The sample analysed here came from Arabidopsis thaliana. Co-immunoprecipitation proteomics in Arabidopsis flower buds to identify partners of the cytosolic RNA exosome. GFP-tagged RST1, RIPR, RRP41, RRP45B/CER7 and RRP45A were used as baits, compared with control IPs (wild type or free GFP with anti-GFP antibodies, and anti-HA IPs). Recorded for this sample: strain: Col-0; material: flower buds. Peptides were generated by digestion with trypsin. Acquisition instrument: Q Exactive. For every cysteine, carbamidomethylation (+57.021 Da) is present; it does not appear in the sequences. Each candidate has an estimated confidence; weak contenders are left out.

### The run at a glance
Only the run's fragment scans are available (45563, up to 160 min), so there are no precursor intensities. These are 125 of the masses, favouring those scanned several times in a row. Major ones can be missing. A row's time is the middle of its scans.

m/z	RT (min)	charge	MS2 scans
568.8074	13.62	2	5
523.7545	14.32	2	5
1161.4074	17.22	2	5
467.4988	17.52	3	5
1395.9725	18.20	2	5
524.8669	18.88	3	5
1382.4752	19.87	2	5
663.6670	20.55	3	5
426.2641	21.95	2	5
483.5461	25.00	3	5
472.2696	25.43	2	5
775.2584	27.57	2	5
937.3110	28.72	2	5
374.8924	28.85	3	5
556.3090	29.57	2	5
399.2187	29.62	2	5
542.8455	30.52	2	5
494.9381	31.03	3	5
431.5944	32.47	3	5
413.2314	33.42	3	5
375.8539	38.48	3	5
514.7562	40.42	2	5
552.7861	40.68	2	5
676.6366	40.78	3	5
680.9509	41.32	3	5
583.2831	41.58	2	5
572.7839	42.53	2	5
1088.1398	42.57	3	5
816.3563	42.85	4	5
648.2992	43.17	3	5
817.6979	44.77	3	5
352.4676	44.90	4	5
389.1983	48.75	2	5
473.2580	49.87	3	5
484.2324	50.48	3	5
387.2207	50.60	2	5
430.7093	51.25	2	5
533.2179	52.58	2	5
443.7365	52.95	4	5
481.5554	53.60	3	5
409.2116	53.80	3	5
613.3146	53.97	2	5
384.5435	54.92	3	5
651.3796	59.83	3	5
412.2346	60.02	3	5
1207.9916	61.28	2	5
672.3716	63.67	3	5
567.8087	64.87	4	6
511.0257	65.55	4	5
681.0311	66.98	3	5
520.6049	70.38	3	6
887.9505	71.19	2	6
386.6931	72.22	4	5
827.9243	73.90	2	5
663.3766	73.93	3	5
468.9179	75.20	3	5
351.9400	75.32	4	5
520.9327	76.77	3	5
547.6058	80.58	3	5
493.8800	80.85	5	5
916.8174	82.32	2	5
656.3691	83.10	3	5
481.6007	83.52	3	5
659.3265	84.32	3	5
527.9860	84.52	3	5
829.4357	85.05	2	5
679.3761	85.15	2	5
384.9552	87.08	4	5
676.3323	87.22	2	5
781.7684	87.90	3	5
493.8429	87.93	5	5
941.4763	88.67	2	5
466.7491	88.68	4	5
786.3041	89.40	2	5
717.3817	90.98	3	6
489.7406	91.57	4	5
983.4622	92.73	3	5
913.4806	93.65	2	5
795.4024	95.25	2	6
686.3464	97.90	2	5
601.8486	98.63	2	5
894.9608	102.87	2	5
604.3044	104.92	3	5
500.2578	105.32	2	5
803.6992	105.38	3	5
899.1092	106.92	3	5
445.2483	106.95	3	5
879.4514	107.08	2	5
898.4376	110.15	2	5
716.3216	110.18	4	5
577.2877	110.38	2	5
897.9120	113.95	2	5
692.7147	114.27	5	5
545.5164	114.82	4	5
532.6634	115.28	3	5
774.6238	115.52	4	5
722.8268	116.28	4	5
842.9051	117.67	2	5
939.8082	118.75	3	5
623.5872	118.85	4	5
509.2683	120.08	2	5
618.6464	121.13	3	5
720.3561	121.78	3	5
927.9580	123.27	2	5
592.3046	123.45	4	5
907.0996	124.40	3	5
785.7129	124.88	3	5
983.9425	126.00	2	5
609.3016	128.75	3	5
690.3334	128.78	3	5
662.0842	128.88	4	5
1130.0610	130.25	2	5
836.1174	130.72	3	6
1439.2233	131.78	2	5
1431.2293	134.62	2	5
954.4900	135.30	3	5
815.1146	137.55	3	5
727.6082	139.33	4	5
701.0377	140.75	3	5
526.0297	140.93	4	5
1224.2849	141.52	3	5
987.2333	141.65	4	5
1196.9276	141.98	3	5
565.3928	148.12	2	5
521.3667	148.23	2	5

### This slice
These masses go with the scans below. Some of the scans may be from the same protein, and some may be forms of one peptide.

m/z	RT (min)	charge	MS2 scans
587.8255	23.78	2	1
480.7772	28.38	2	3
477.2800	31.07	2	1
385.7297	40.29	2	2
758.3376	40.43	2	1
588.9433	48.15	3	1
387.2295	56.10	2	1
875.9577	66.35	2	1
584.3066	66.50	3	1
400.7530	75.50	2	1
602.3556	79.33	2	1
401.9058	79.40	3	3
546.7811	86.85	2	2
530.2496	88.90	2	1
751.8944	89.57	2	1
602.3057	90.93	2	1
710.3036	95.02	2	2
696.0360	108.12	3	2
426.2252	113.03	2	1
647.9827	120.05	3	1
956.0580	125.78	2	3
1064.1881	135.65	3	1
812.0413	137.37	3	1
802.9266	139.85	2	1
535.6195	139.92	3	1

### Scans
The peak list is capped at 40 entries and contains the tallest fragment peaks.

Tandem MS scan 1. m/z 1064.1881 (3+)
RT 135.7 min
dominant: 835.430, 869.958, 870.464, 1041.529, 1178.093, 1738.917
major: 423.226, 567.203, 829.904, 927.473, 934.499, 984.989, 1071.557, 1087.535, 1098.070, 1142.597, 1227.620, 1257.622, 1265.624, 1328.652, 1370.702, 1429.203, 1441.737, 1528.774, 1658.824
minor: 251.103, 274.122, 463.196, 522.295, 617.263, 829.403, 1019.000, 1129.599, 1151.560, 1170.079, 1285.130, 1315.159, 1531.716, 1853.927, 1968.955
Annotation: [(870.464, "y16++ isotope"), (1738.917, "y16"), (835.430, "y7"), (869.958, "y16++"), (1041.529, "y19++"), (1178.093, "y21++"), (1257.622, "y11"), (1142.597, "y10"), (1528.774, "y14"), (927.473, "y17++"), (423.226, "y3"), (1098.070, "y20++"), (934.499, "y8"), (1227.620, "y22++"), (1370.702, "y12"), (1441.737, "y13"), (984.989, "y18++"), (1071.557, "y9"), (1429.203, "y26++"), (1328.652, "y24++"), (1285.130, "y23++"), (1853.927, "y17"), (274.122, "internal CI"), (522.295, "y4"), (251.103, "internal YS"), (1968.955, "y18")]
Match: AVYSNSDVCILDDPLSALDAHVGQQVFEK
How sure: confident, 99%

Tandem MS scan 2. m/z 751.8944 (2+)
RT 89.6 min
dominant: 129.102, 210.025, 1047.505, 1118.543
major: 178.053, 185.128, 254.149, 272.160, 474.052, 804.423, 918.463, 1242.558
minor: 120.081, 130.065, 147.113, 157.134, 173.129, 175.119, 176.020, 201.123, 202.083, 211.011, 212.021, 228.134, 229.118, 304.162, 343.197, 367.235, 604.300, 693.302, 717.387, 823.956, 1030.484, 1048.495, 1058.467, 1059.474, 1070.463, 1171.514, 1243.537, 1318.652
Annotation: [(1118.543, "y10"), (1047.505, "y9"), (918.463, "y8"), (254.149, "b3-H2O"), (272.160, "b3"), (804.423, "y7"), (185.128, "b2"), (1318.652, "y12"), (173.129, "internal SL-CO"), (175.119, "y1"), (717.387, "y6"), (201.123, "internal SL"), (604.300, "y5"), (157.134, "a2"), (228.134, "internal LN"), (367.235, "b4-H2O"), (202.083, "internal NS"), (343.197, "internal ASLA"), (1030.484, "y9-NH3"), (229.118, "internal VE"), (304.162, "y2")]
Match: LASLAENSLNSVER
How sure: confident, 99%

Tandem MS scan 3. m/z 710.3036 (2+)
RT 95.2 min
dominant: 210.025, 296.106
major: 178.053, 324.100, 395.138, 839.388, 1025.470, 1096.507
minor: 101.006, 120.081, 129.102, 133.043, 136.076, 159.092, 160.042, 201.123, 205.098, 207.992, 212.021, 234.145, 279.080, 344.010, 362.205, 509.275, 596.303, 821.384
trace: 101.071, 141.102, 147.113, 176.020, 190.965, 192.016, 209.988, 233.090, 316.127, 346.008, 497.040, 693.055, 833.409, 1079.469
Annotation: [(296.106, "a2"), (395.138, "b3"), (1096.507, "y9"), (324.100, "b2"), (1025.470, "y8"), (839.388, "y7"), (129.102, "y1-H2O"), (136.076, "Y immonium"), (120.081, "F immonium"), (159.092, "W immonium"), (133.043, "a1"), (509.275, "y4"), (234.145, "y2"), (821.384, "y7-H2O"), (362.205, "y3"), (596.303, "y5"), (147.113, "y1"), (1079.469, "y9-NH3"), (316.127, "internal WE"), (101.071, "Q immonium")]
Match: CYAWENSFQSK
How sure: confident, 99%

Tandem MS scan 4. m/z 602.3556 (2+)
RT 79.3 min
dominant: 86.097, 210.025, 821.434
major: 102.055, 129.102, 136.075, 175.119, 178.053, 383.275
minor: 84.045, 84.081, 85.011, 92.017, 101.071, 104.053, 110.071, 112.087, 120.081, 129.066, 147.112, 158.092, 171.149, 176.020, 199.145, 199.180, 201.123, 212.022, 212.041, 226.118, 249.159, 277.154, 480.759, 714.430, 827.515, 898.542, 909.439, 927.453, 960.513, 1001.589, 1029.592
Annotation: [(86.097, "L/I immonium"), (821.434, "y7"), (175.119, "y1"), (136.075, "Y immonium"), (383.275, "b3"), (249.159, "internal YI-CO"), (199.180, "a2"), (1029.592, "b9"), (960.513, "y8-NH3"), (827.515, "b7"), (480.759, "y8-NH3++"), (112.087, "R-NH3 immonium"), (277.154, "internal YI"), (714.430, "b6"), (1001.589, "a9"), (104.053, "M immonium"), (158.092, "y1-NH3")]
Match: LIRPAYIAMR
How sure: confident, 99%

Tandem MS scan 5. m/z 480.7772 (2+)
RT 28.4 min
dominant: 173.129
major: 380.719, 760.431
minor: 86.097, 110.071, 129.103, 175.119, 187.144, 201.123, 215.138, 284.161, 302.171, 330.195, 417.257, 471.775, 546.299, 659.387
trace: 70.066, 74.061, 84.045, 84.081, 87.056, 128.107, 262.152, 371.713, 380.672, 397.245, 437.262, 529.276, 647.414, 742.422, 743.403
Annotation: [(173.129, "a2"), (760.431, "y6"), (380.719, "y6++"), (201.123, "b2"), (546.299, "y4"), (86.097, "L/I immonium"), (659.387, "y5"), (187.144, "internal IT-CO"), (471.775, "prec-H2O++"), (302.171, "b3"), (175.119, "y1"), (417.257, "y3"), (330.195, "y5++"), (215.138, "internal IT"), (284.161, "b3-H2O"), (84.081, "K-NH3 immonium"), (74.061, "T immonium"), (743.403, "y6-NH3"), (437.262, "y7++"), (371.713, "y6-H2O++"), (742.422, "y6-H2O"), (87.056, "N immonium"), (84.045, "E-H2O immonium"), (529.276, "y4-NH3"), (397.245, "b4-H2O")]
Match: SITLENKR
How sure: confident, 99%

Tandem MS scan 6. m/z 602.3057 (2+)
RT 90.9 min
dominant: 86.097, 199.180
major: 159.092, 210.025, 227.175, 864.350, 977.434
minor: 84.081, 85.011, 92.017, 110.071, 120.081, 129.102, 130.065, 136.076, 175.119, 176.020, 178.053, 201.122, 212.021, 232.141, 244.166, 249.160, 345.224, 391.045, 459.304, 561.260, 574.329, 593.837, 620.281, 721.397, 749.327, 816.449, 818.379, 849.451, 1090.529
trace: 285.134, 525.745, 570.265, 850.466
Annotation: [(86.097, "L/I immonium"), (199.180, "a2"), (977.434, "y8"), (864.350, "y7"), (227.175, "b2"), (749.327, "y6"), (345.224, "y3"), (175.119, "y1"), (620.281, "y5"), (1090.529, "y9"), (232.141, "y2")]
Match: ILIDECDIGR
How sure: confident, 99%

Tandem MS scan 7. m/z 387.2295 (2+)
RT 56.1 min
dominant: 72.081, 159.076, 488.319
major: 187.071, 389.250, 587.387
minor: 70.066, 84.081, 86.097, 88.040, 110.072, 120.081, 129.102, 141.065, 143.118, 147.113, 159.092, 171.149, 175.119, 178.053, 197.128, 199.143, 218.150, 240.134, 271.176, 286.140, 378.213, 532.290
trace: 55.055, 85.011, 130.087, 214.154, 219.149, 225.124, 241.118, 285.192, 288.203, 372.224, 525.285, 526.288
Annotation: [(72.081, "V immonium"), (488.319, "y4"), (159.076, "a2"), (187.071, "b2"), (389.250, "y3"), (587.387, "y5"), (175.119, "y1"), (86.097, "L/I immonium"), (171.149, "internal VV-CO"), (286.140, "b3"), (199.143, "internal VV"), (271.176, "y2-NH3"), (88.040, "a1"), (288.203, "y2"), (372.224, "y3-NH3"), (285.192, "y5-H2O++")]
Match: DAVVTLR
How sure: confident, 98%

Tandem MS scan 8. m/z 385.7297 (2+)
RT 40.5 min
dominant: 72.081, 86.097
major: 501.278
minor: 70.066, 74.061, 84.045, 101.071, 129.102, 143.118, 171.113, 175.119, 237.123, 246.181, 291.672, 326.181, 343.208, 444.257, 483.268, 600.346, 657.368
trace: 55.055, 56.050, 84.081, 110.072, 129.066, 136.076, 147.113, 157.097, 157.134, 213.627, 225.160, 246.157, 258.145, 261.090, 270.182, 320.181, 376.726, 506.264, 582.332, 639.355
Annotation: [(86.097, "L/I immonium"), (72.081, "V immonium"), (501.278, "y5"), (657.368, "y7"), (171.113, "b2"), (343.208, "y3"), (129.102, "internal GV-CO"), (600.346, "y6"), (291.672, "y6-H2O++"), (175.119, "y1"), (143.118, "a2"), (74.061, "T immonium"), (483.268, "y5-H2O"), (326.181, "y3-NH3"), (444.257, "y4"), (70.066, "P immonium"), (157.097, "internal GV"), (320.181, "y7-H2O++"), (213.627, "y4-H2O++"), (376.726, "prec-H2O++"), (270.182, "b3"), (582.332, "y6-H2O"), (258.145, "internal VGT"), (639.355, "y7-H2O"), (246.157, "y2")]
Match: LGVGTPAR
How sure: confident, 99%

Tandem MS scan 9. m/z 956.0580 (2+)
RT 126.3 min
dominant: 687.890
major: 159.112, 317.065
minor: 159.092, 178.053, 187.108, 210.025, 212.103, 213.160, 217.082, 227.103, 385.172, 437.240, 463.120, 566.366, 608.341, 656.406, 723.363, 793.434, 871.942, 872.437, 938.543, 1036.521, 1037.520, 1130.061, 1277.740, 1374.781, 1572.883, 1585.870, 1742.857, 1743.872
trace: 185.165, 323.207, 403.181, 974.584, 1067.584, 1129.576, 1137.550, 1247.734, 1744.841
Annotation: [(687.890, "y13++"), (938.543, "y9"), (1374.781, "y13"), (656.406, "y6"), (1585.870, "y15"), (213.160, "b2"), (437.240, "internal PPIE"), (793.434, "y15++"), (185.165, "a2"), (1067.584, "y10")]
Match: VLLPNPPIEPGQPAISIR
How sure: fairly confident, 90%

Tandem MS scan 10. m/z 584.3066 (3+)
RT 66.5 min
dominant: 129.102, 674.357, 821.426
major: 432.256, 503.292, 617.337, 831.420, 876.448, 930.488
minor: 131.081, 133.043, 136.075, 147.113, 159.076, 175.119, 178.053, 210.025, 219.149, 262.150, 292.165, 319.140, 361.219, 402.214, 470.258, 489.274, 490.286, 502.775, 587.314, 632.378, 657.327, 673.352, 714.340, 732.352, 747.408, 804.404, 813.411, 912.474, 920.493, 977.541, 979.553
Annotation: [(674.357, "y7"), (821.426, "y8"), (831.420, "b9"), (432.256, "y4"), (617.337, "y6"), (930.488, "b10"), (503.292, "y5"), (732.352, "b8"), (920.493, "y9"), (361.219, "y3"), (131.081, "a2"), (813.411, "b9-H2O"), (714.340, "b8-H2O"), (804.404, "y8-NH3"), (657.327, "y7-NH3"), (159.076, "b2"), (262.150, "y2"), (175.119, "y1"), (912.474, "b10-H2O"), (470.258, "internal PSSVV"), (402.214, "y8-H2O++"), (319.140, "internal FGN")]
Match: SASSKPSSVVFGNAAVSR
How sure: confident, 99%

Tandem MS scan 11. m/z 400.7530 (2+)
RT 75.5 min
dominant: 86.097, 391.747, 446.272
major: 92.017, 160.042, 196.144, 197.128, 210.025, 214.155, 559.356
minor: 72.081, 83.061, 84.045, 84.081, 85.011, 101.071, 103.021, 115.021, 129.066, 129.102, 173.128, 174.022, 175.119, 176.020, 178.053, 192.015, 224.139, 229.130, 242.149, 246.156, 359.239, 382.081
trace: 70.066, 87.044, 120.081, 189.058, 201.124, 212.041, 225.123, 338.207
Annotation: [(86.097, "L/I immonium"), (446.272, "y4"), (391.747, "prec-H2O++"), (559.356, "y5"), (214.155, "a2"), (224.139, "b2-H2O"), (175.119, "y1"), (359.239, "y3"), (246.156, "y2"), (84.045, "Q-NH3 immonium"), (173.128, "internal LS-CO"), (242.149, "b2"), (229.130, "y2-NH3"), (101.071, "a1"), (201.124, "internal LS"), (225.123, "b2-NH3"), (338.207, "b3-NH3")]
Match: QLLSLAR
How sure: confident, 98%

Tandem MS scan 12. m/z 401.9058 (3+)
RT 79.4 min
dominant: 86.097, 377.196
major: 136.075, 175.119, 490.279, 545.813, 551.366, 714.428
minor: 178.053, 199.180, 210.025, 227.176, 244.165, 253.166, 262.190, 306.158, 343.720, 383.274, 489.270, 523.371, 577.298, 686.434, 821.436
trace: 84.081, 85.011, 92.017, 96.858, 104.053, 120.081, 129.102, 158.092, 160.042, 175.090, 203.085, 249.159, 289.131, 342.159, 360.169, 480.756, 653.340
The same neutral mass as scan 4, in a different charge state and at about the same time. Recurring here: that scan's b3, b6, y1 and y7.
Annotation: [(86.097, "L/I immonium"), (377.196, "y3"), (136.075, "Y immonium"), (714.428, "b6"), (551.366, "b5"), (545.813, "y9++"), (490.279, "y4"), (175.119, "y1"), (686.434, "a6"), (489.270, "y8++"), (199.180, "a2"), (306.158, "y2"), (523.371, "a5"), (821.436, "y7"), (383.274, "b3"), (227.176, "b2"), (289.131, "y2-NH3"), (360.169, "y3-NH3"), (175.090, "internal AM-CO"), (653.340, "y5"), (158.092, "y1-NH3"), (203.085, "internal AM"), (480.756, "y8-NH3++"), (104.053, "M immonium")]
Match: LIRPAYIAMR
How sure: confident, 99%

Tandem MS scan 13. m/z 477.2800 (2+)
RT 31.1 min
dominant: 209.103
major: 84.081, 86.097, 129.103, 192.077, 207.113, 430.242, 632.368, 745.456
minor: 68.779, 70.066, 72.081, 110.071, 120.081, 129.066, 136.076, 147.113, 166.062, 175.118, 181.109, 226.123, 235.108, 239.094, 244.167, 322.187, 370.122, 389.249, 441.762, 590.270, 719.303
Annotation: [(209.103, "b2"), (745.456, "y6"), (632.368, "y5"), (84.081, "K-NH3 immonium"), (86.097, "L/I immonium"), (441.762, "y7++"), (110.071, "H immonium"), (175.118, "y1"), (389.249, "y3"), (322.187, "b3"), (181.109, "a2")]
Match: AHLKDTIR
How sure: confident, 99%

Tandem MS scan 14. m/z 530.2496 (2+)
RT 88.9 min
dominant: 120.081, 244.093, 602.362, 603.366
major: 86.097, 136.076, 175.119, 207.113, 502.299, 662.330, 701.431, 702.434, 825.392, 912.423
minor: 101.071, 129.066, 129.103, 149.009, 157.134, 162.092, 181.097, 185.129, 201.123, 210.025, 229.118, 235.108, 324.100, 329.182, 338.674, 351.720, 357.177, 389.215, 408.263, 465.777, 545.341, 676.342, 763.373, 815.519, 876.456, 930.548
Annotation: [(120.081, "F immonium"), (136.076, "Y immonium"), (86.097, "L/I immonium"), (662.330, "y5"), (175.119, "y1"), (825.392, "y6"), (502.299, "y4"), (207.113, "a2"), (912.423, "y7"), (235.108, "b2"), (389.215, "y3"), (324.100, "internal YC")]
Match: FSYCLVDR
How sure: confident, 99%

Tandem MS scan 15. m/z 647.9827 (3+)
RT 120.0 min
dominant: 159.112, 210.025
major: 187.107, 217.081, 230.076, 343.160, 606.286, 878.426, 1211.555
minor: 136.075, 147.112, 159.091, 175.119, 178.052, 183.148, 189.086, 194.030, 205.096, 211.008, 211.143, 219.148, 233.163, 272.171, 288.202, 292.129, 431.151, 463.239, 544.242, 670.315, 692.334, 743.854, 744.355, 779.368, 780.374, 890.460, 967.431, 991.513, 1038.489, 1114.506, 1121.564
Annotation: [(230.076, "b2"), (606.286, "y9++"), (343.160, "b3"), (1211.555, "y9"), (744.355, "y12++ isotope"), (175.119, "y1"), (670.315, "y11++"), (136.075, "Y immonium"), (743.854, "y12++"), (1114.506, "y8")]
Match: DNILFGAPFDQEKYER
How sure: confident, 99%

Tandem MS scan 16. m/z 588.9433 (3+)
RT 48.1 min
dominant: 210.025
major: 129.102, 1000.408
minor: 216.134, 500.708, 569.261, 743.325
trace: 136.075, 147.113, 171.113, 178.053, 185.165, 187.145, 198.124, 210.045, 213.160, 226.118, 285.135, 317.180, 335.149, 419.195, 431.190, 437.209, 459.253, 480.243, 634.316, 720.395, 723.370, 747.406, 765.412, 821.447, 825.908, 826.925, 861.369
Annotation: [(1000.408, "y8"), (500.708, "y8++"), (569.261, "y4"), (216.134, "b2"), (743.325, "y6"), (136.075, "Y immonium"), (317.180, "b3"), (747.406, "b7-H2O"), (634.316, "b6-H2O"), (765.412, "b7"), (285.135, "y4++"), (198.124, "b2-H2O"), (335.149, "y2"), (480.243, "b4")]
Match: SKTYATIPCSSPHCR
How sure: confident, 99%

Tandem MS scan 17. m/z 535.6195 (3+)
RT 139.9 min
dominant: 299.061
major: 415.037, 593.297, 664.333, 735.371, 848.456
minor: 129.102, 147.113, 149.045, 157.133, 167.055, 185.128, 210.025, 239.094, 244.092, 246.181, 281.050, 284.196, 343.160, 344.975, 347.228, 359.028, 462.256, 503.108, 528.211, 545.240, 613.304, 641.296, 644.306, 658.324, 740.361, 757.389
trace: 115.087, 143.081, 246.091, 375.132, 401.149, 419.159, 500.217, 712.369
Annotation: [(735.371, "y7"), (664.333, "y6"), (848.456, "y8"), (593.297, "y5"), (658.324, "b6"), (757.389, "b7"), (641.296, "b6-NH3"), (462.256, "y4"), (347.228, "y3"), (284.196, "b3"), (244.092, "internal NE"), (129.102, "y1-H2O"), (147.113, "y1"), (740.361, "b7-NH3"), (343.160, "internal NEV"), (157.133, "internal LA-CO"), (246.181, "y2"), (185.128, "internal LA"), (115.087, "internal AA-CO"), (246.091, "internal MN"), (419.159, "internal AMDT"), (375.132, "internal MNE"), (143.081, "internal AA")]
Match: IGLMNEVLAAMDTVK
How sure: confident, 99%

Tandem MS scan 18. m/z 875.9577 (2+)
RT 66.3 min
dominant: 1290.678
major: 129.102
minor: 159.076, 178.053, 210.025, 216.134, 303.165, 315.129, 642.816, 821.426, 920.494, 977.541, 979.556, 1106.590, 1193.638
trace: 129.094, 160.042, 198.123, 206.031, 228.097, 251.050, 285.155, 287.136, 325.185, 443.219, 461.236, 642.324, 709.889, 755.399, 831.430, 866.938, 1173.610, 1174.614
The same neutral mass as scan 10, in a different charge state and at about the same time. The peaks in common include scan 10's b2, b9, y8 and y9.
Annotation: [(1290.678, "y13"), (315.129, "b4-H2O"), (216.134, "internal SK"), (821.426, "y8"), (920.494, "y9"), (303.165, "internal SSK"), (1193.638, "y12"), (1106.590, "y11"), (159.076, "b2"), (709.889, "y14++"), (461.236, "b5"), (285.155, "internal SSK-H2O"), (198.123, "internal SK-H2O"), (228.097, "b3-H2O"), (443.219, "b5-H2O"), (831.430, "b9")]
Match: SASSKPSSVVFGNAAVSR
How sure: fairly confident, 90%

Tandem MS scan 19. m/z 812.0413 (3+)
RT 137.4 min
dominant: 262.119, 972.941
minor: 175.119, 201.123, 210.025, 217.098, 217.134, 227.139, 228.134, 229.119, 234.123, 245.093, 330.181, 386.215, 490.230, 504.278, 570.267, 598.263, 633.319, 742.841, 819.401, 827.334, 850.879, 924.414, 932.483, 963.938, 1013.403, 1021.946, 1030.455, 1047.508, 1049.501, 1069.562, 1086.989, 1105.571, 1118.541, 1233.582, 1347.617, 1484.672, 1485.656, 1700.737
Annotation: [(972.941, "y16++"), (262.119, "b2"), (1347.617, "y11"), (504.278, "y4"), (819.401, "y6"), (932.483, "y7"), (633.319, "y5"), (1030.455, "y17++"), (1484.672, "y12"), (1233.582, "y10"), (245.093, "b2-NH3"), (1047.508, "y8"), (850.879, "y14++"), (742.841, "y12++"), (175.119, "y1"), (1118.541, "y9"), (1086.989, "y18++"), (228.134, "internal NL"), (963.938, "y16-H2O++"), (234.123, "a2"), (1700.737, "y14"), (201.123, "internal SL"), (1021.946, "y17-NH3++"), (924.414, "y15++"), (229.119, "internal LD"), (598.263, "internal PFSEH"), (490.230, "b4")]
Match: FNLDPFSEHNDADLWESLER
How sure: fairly confident, 90%

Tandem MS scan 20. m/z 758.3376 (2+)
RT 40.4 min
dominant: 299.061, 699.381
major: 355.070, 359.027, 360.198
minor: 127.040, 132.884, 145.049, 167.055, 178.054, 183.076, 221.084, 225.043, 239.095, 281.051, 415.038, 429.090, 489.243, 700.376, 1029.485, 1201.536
Annotation: [(699.381, "y6"), (360.198, "y3"), (1029.485, "y9"), (1201.536, "y11"), (489.243, "y4"), (183.076, "b2-H2O")]
Match: EANGDDSQPLEGQR
How sure: fairly confident, 90%

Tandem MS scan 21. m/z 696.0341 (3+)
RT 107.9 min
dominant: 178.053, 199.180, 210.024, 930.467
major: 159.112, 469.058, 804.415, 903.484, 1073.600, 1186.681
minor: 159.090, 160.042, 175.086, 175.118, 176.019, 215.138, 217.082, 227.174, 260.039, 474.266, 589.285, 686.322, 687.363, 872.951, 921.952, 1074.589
Annotation: [(199.180, "a2"), (930.467, "y17++"), (1073.600, "y10"), (804.415, "y7"), (1186.681, "y11"), (903.484, "y8"), (872.951, "y16++"), (921.952, "y17-NH3++"), (227.174, "b2"), (175.118, "y1"), (474.266, "y4"), (589.285, "y5")]
Match: LIDGQQNMLGLVSKDEAVR
How sure: confident, 99%

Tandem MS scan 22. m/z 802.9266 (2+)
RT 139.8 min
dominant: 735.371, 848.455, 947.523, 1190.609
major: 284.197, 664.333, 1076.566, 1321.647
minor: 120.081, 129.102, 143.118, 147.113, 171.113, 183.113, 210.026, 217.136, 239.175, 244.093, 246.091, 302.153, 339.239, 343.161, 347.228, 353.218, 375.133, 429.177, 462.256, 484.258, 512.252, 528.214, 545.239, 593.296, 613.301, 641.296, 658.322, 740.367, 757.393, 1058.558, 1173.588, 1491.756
The same neutral mass as scan 17, in a different charge state and at about the same time. The peaks in common include that scan's b7, y1, y3, y4, y5, y6, y7 and y8.
Annotation: [(848.455, "y8"), (947.523, "y9"), (1190.609, "y11"), (735.371, "y7"), (284.197, "b3"), (664.333, "y6"), (1076.566, "y10"), (1321.647, "y12"), (593.296, "y5"), (512.252, "b5-NH3"), (641.296, "b6-NH3"), (171.113, "b2"), (462.256, "y4"), (347.228, "y3"), (375.133, "internal MNE"), (244.093, "internal NE"), (246.091, "internal MN"), (658.322, "b6"), (1491.756, "y14"), (147.113, "y1"), (343.161, "internal NEV"), (302.153, "internal GLM"), (129.102, "y1-H2O"), (1173.588, "y11-NH3"), (1058.558, "y10-H2O"), (143.118, "a2"), (740.367, "b7-NH3"), (757.393, "b7")]
Match: IGLMNEVLAAMDTVK
How sure: confident, 99%

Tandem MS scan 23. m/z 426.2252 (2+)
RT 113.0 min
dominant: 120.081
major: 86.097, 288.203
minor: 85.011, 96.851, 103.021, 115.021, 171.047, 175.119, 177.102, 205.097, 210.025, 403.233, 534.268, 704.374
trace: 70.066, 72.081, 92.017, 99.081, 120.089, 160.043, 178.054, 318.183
Annotation: [(120.081, "F immonium"), (288.203, "y2"), (86.097, "L/I immonium"), (704.374, "y6"), (205.097, "b2"), (534.268, "y4"), (403.233, "y3"), (177.102, "a2"), (175.119, "y1"), (318.183, "b3")]
Match: FGLMDLR
How sure: confident, 99%

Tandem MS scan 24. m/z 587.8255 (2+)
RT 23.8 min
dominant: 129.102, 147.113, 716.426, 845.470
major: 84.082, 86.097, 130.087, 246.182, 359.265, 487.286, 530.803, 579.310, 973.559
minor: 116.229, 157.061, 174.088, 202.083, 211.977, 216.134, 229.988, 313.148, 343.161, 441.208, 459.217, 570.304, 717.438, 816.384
Annotation: [(129.102, "y1-H2O"), (147.113, "y1"), (845.470, "y8"), (716.426, "y7"), (530.803, "y10++"), (246.182, "y2"), (130.087, "y1-NH3"), (359.265, "y3"), (973.559, "y9"), (579.310, "prec-NH3++"), (487.286, "y9++"), (84.082, "K-NH3 immonium"), (86.097, "L/I immonium"), (174.088, "a2"), (216.134, "internal SK"), (313.148, "b3-NH3"), (816.384, "b8"), (459.217, "b4"), (202.083, "b2"), (441.208, "b4-H2O")]
Match: NSKEGNSVLVK
How sure: confident, 99%

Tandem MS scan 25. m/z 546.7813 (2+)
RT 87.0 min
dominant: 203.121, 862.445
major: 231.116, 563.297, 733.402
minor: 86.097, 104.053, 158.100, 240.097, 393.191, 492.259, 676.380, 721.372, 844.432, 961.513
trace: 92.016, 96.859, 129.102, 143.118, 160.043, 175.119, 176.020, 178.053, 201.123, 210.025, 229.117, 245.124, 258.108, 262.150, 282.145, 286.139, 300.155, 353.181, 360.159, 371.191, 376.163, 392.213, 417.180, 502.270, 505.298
Annotation: [(203.121, "a2"), (862.445, "y8"), (733.402, "y7"), (563.297, "y5"), (231.116, "b2"), (104.053, "M immonium"), (492.259, "y4"), (393.191, "y3"), (961.513, "y9"), (86.097, "L/I immonium"), (676.380, "y6"), (844.432, "y8-H2O"), (175.119, "y1"), (229.117, "internal VE"), (360.159, "b3"), (262.150, "y2"), (286.139, "internal VEG"), (417.180, "b4"), (300.155, "internal EGL"), (376.163, "y3-NH3"), (201.123, "internal VE-CO"), (245.124, "y2-NH3"), (282.145, "internal EGL-H2O"), (371.191, "internal EGLA")]
Match: MVEGLAVMSR
How sure: confident, 99%

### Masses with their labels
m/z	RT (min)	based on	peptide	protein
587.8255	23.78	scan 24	NSKEGNSVLVK	ABCC1
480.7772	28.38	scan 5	SITLENKR	ABCC1
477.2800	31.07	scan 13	AHLKDTIR	ABCC1 (or a close relative)
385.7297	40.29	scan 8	LGVGTPAR	APF2
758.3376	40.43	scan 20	EANGDDSQPLEGQR	ABCC1
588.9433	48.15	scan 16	SKTYATIPCSSPHCR	APF2
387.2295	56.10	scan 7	DAVVTLR	ABCC1 (or a close relative)
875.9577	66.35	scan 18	SASSKPSSVVFGNAAVSR	APF2
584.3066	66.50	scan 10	SASSKPSSVVFGNAAVSR	APF2
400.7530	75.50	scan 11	QLLSLAR	ABCC1 (or a close relative)
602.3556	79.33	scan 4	LIRPAYIAMR	APF2
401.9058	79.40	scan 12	LIRPAYIAMR	APF2
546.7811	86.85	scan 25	MVEGLAVMSR	ABCC1 (or a close relative)
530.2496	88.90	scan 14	FSYCLVDR	APF2 (or a close relative)
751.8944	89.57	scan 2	LASLAENSLNSVER	ABCC1
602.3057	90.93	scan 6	ILIDECDIGR	ABCC1
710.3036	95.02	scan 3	CYAWENSFQSK	ABCC1 (or a close relative)
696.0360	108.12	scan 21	LIDGQQNMLGLVSKDEAVR	IF3-2
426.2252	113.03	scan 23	FGLMDLR	ABCC1 (or a close relative)
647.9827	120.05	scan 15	DNILFGAPFDQEKYER	ABCC1
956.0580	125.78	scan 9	VLLPNPPIEPGQPAISIR	ABCC1
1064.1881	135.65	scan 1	AVYSNSDVCILDDPLSALDAHVGQQVFEK	ABCC1
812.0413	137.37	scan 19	FNLDPFSEHNDADLWESLER	ABCC1
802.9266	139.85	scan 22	IGLMNEVLAAMDTVK	ABCC1 (or a close relative)
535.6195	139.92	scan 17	IGLMNEVLAAMDTVK	ABCC1 (or a close relative)

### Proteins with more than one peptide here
- Scans 1, 2, 3, 5, 6, 7, 9, 11, 13, 15, 17, 19, 20, 22, 23, 24 and 25: 16 peptides of ABC transporter C family member 1 (ABCC1, Q9C8G9). These scans cover residues 478-503, 600-617, 696-711, 753-781, 879-889, 1194-1207, 1295-1311, 1330-1357, 1380-1386, 1483-1490, 1493-1506, 1550-1556 and 1588-1597 of its 1622 residues. 7 of the peptides could also come from a close relative.
- Scans 4, 8, 10, 12, 14, 16 and 18: 5 peptides of Aspartyl protease family protein 2 (APF2, Q9LNJ3). These scans cover residues 146-153, 189-203, 288-313 and 373-382 of its 485 residues. 1 of the peptides could also come from a close relative.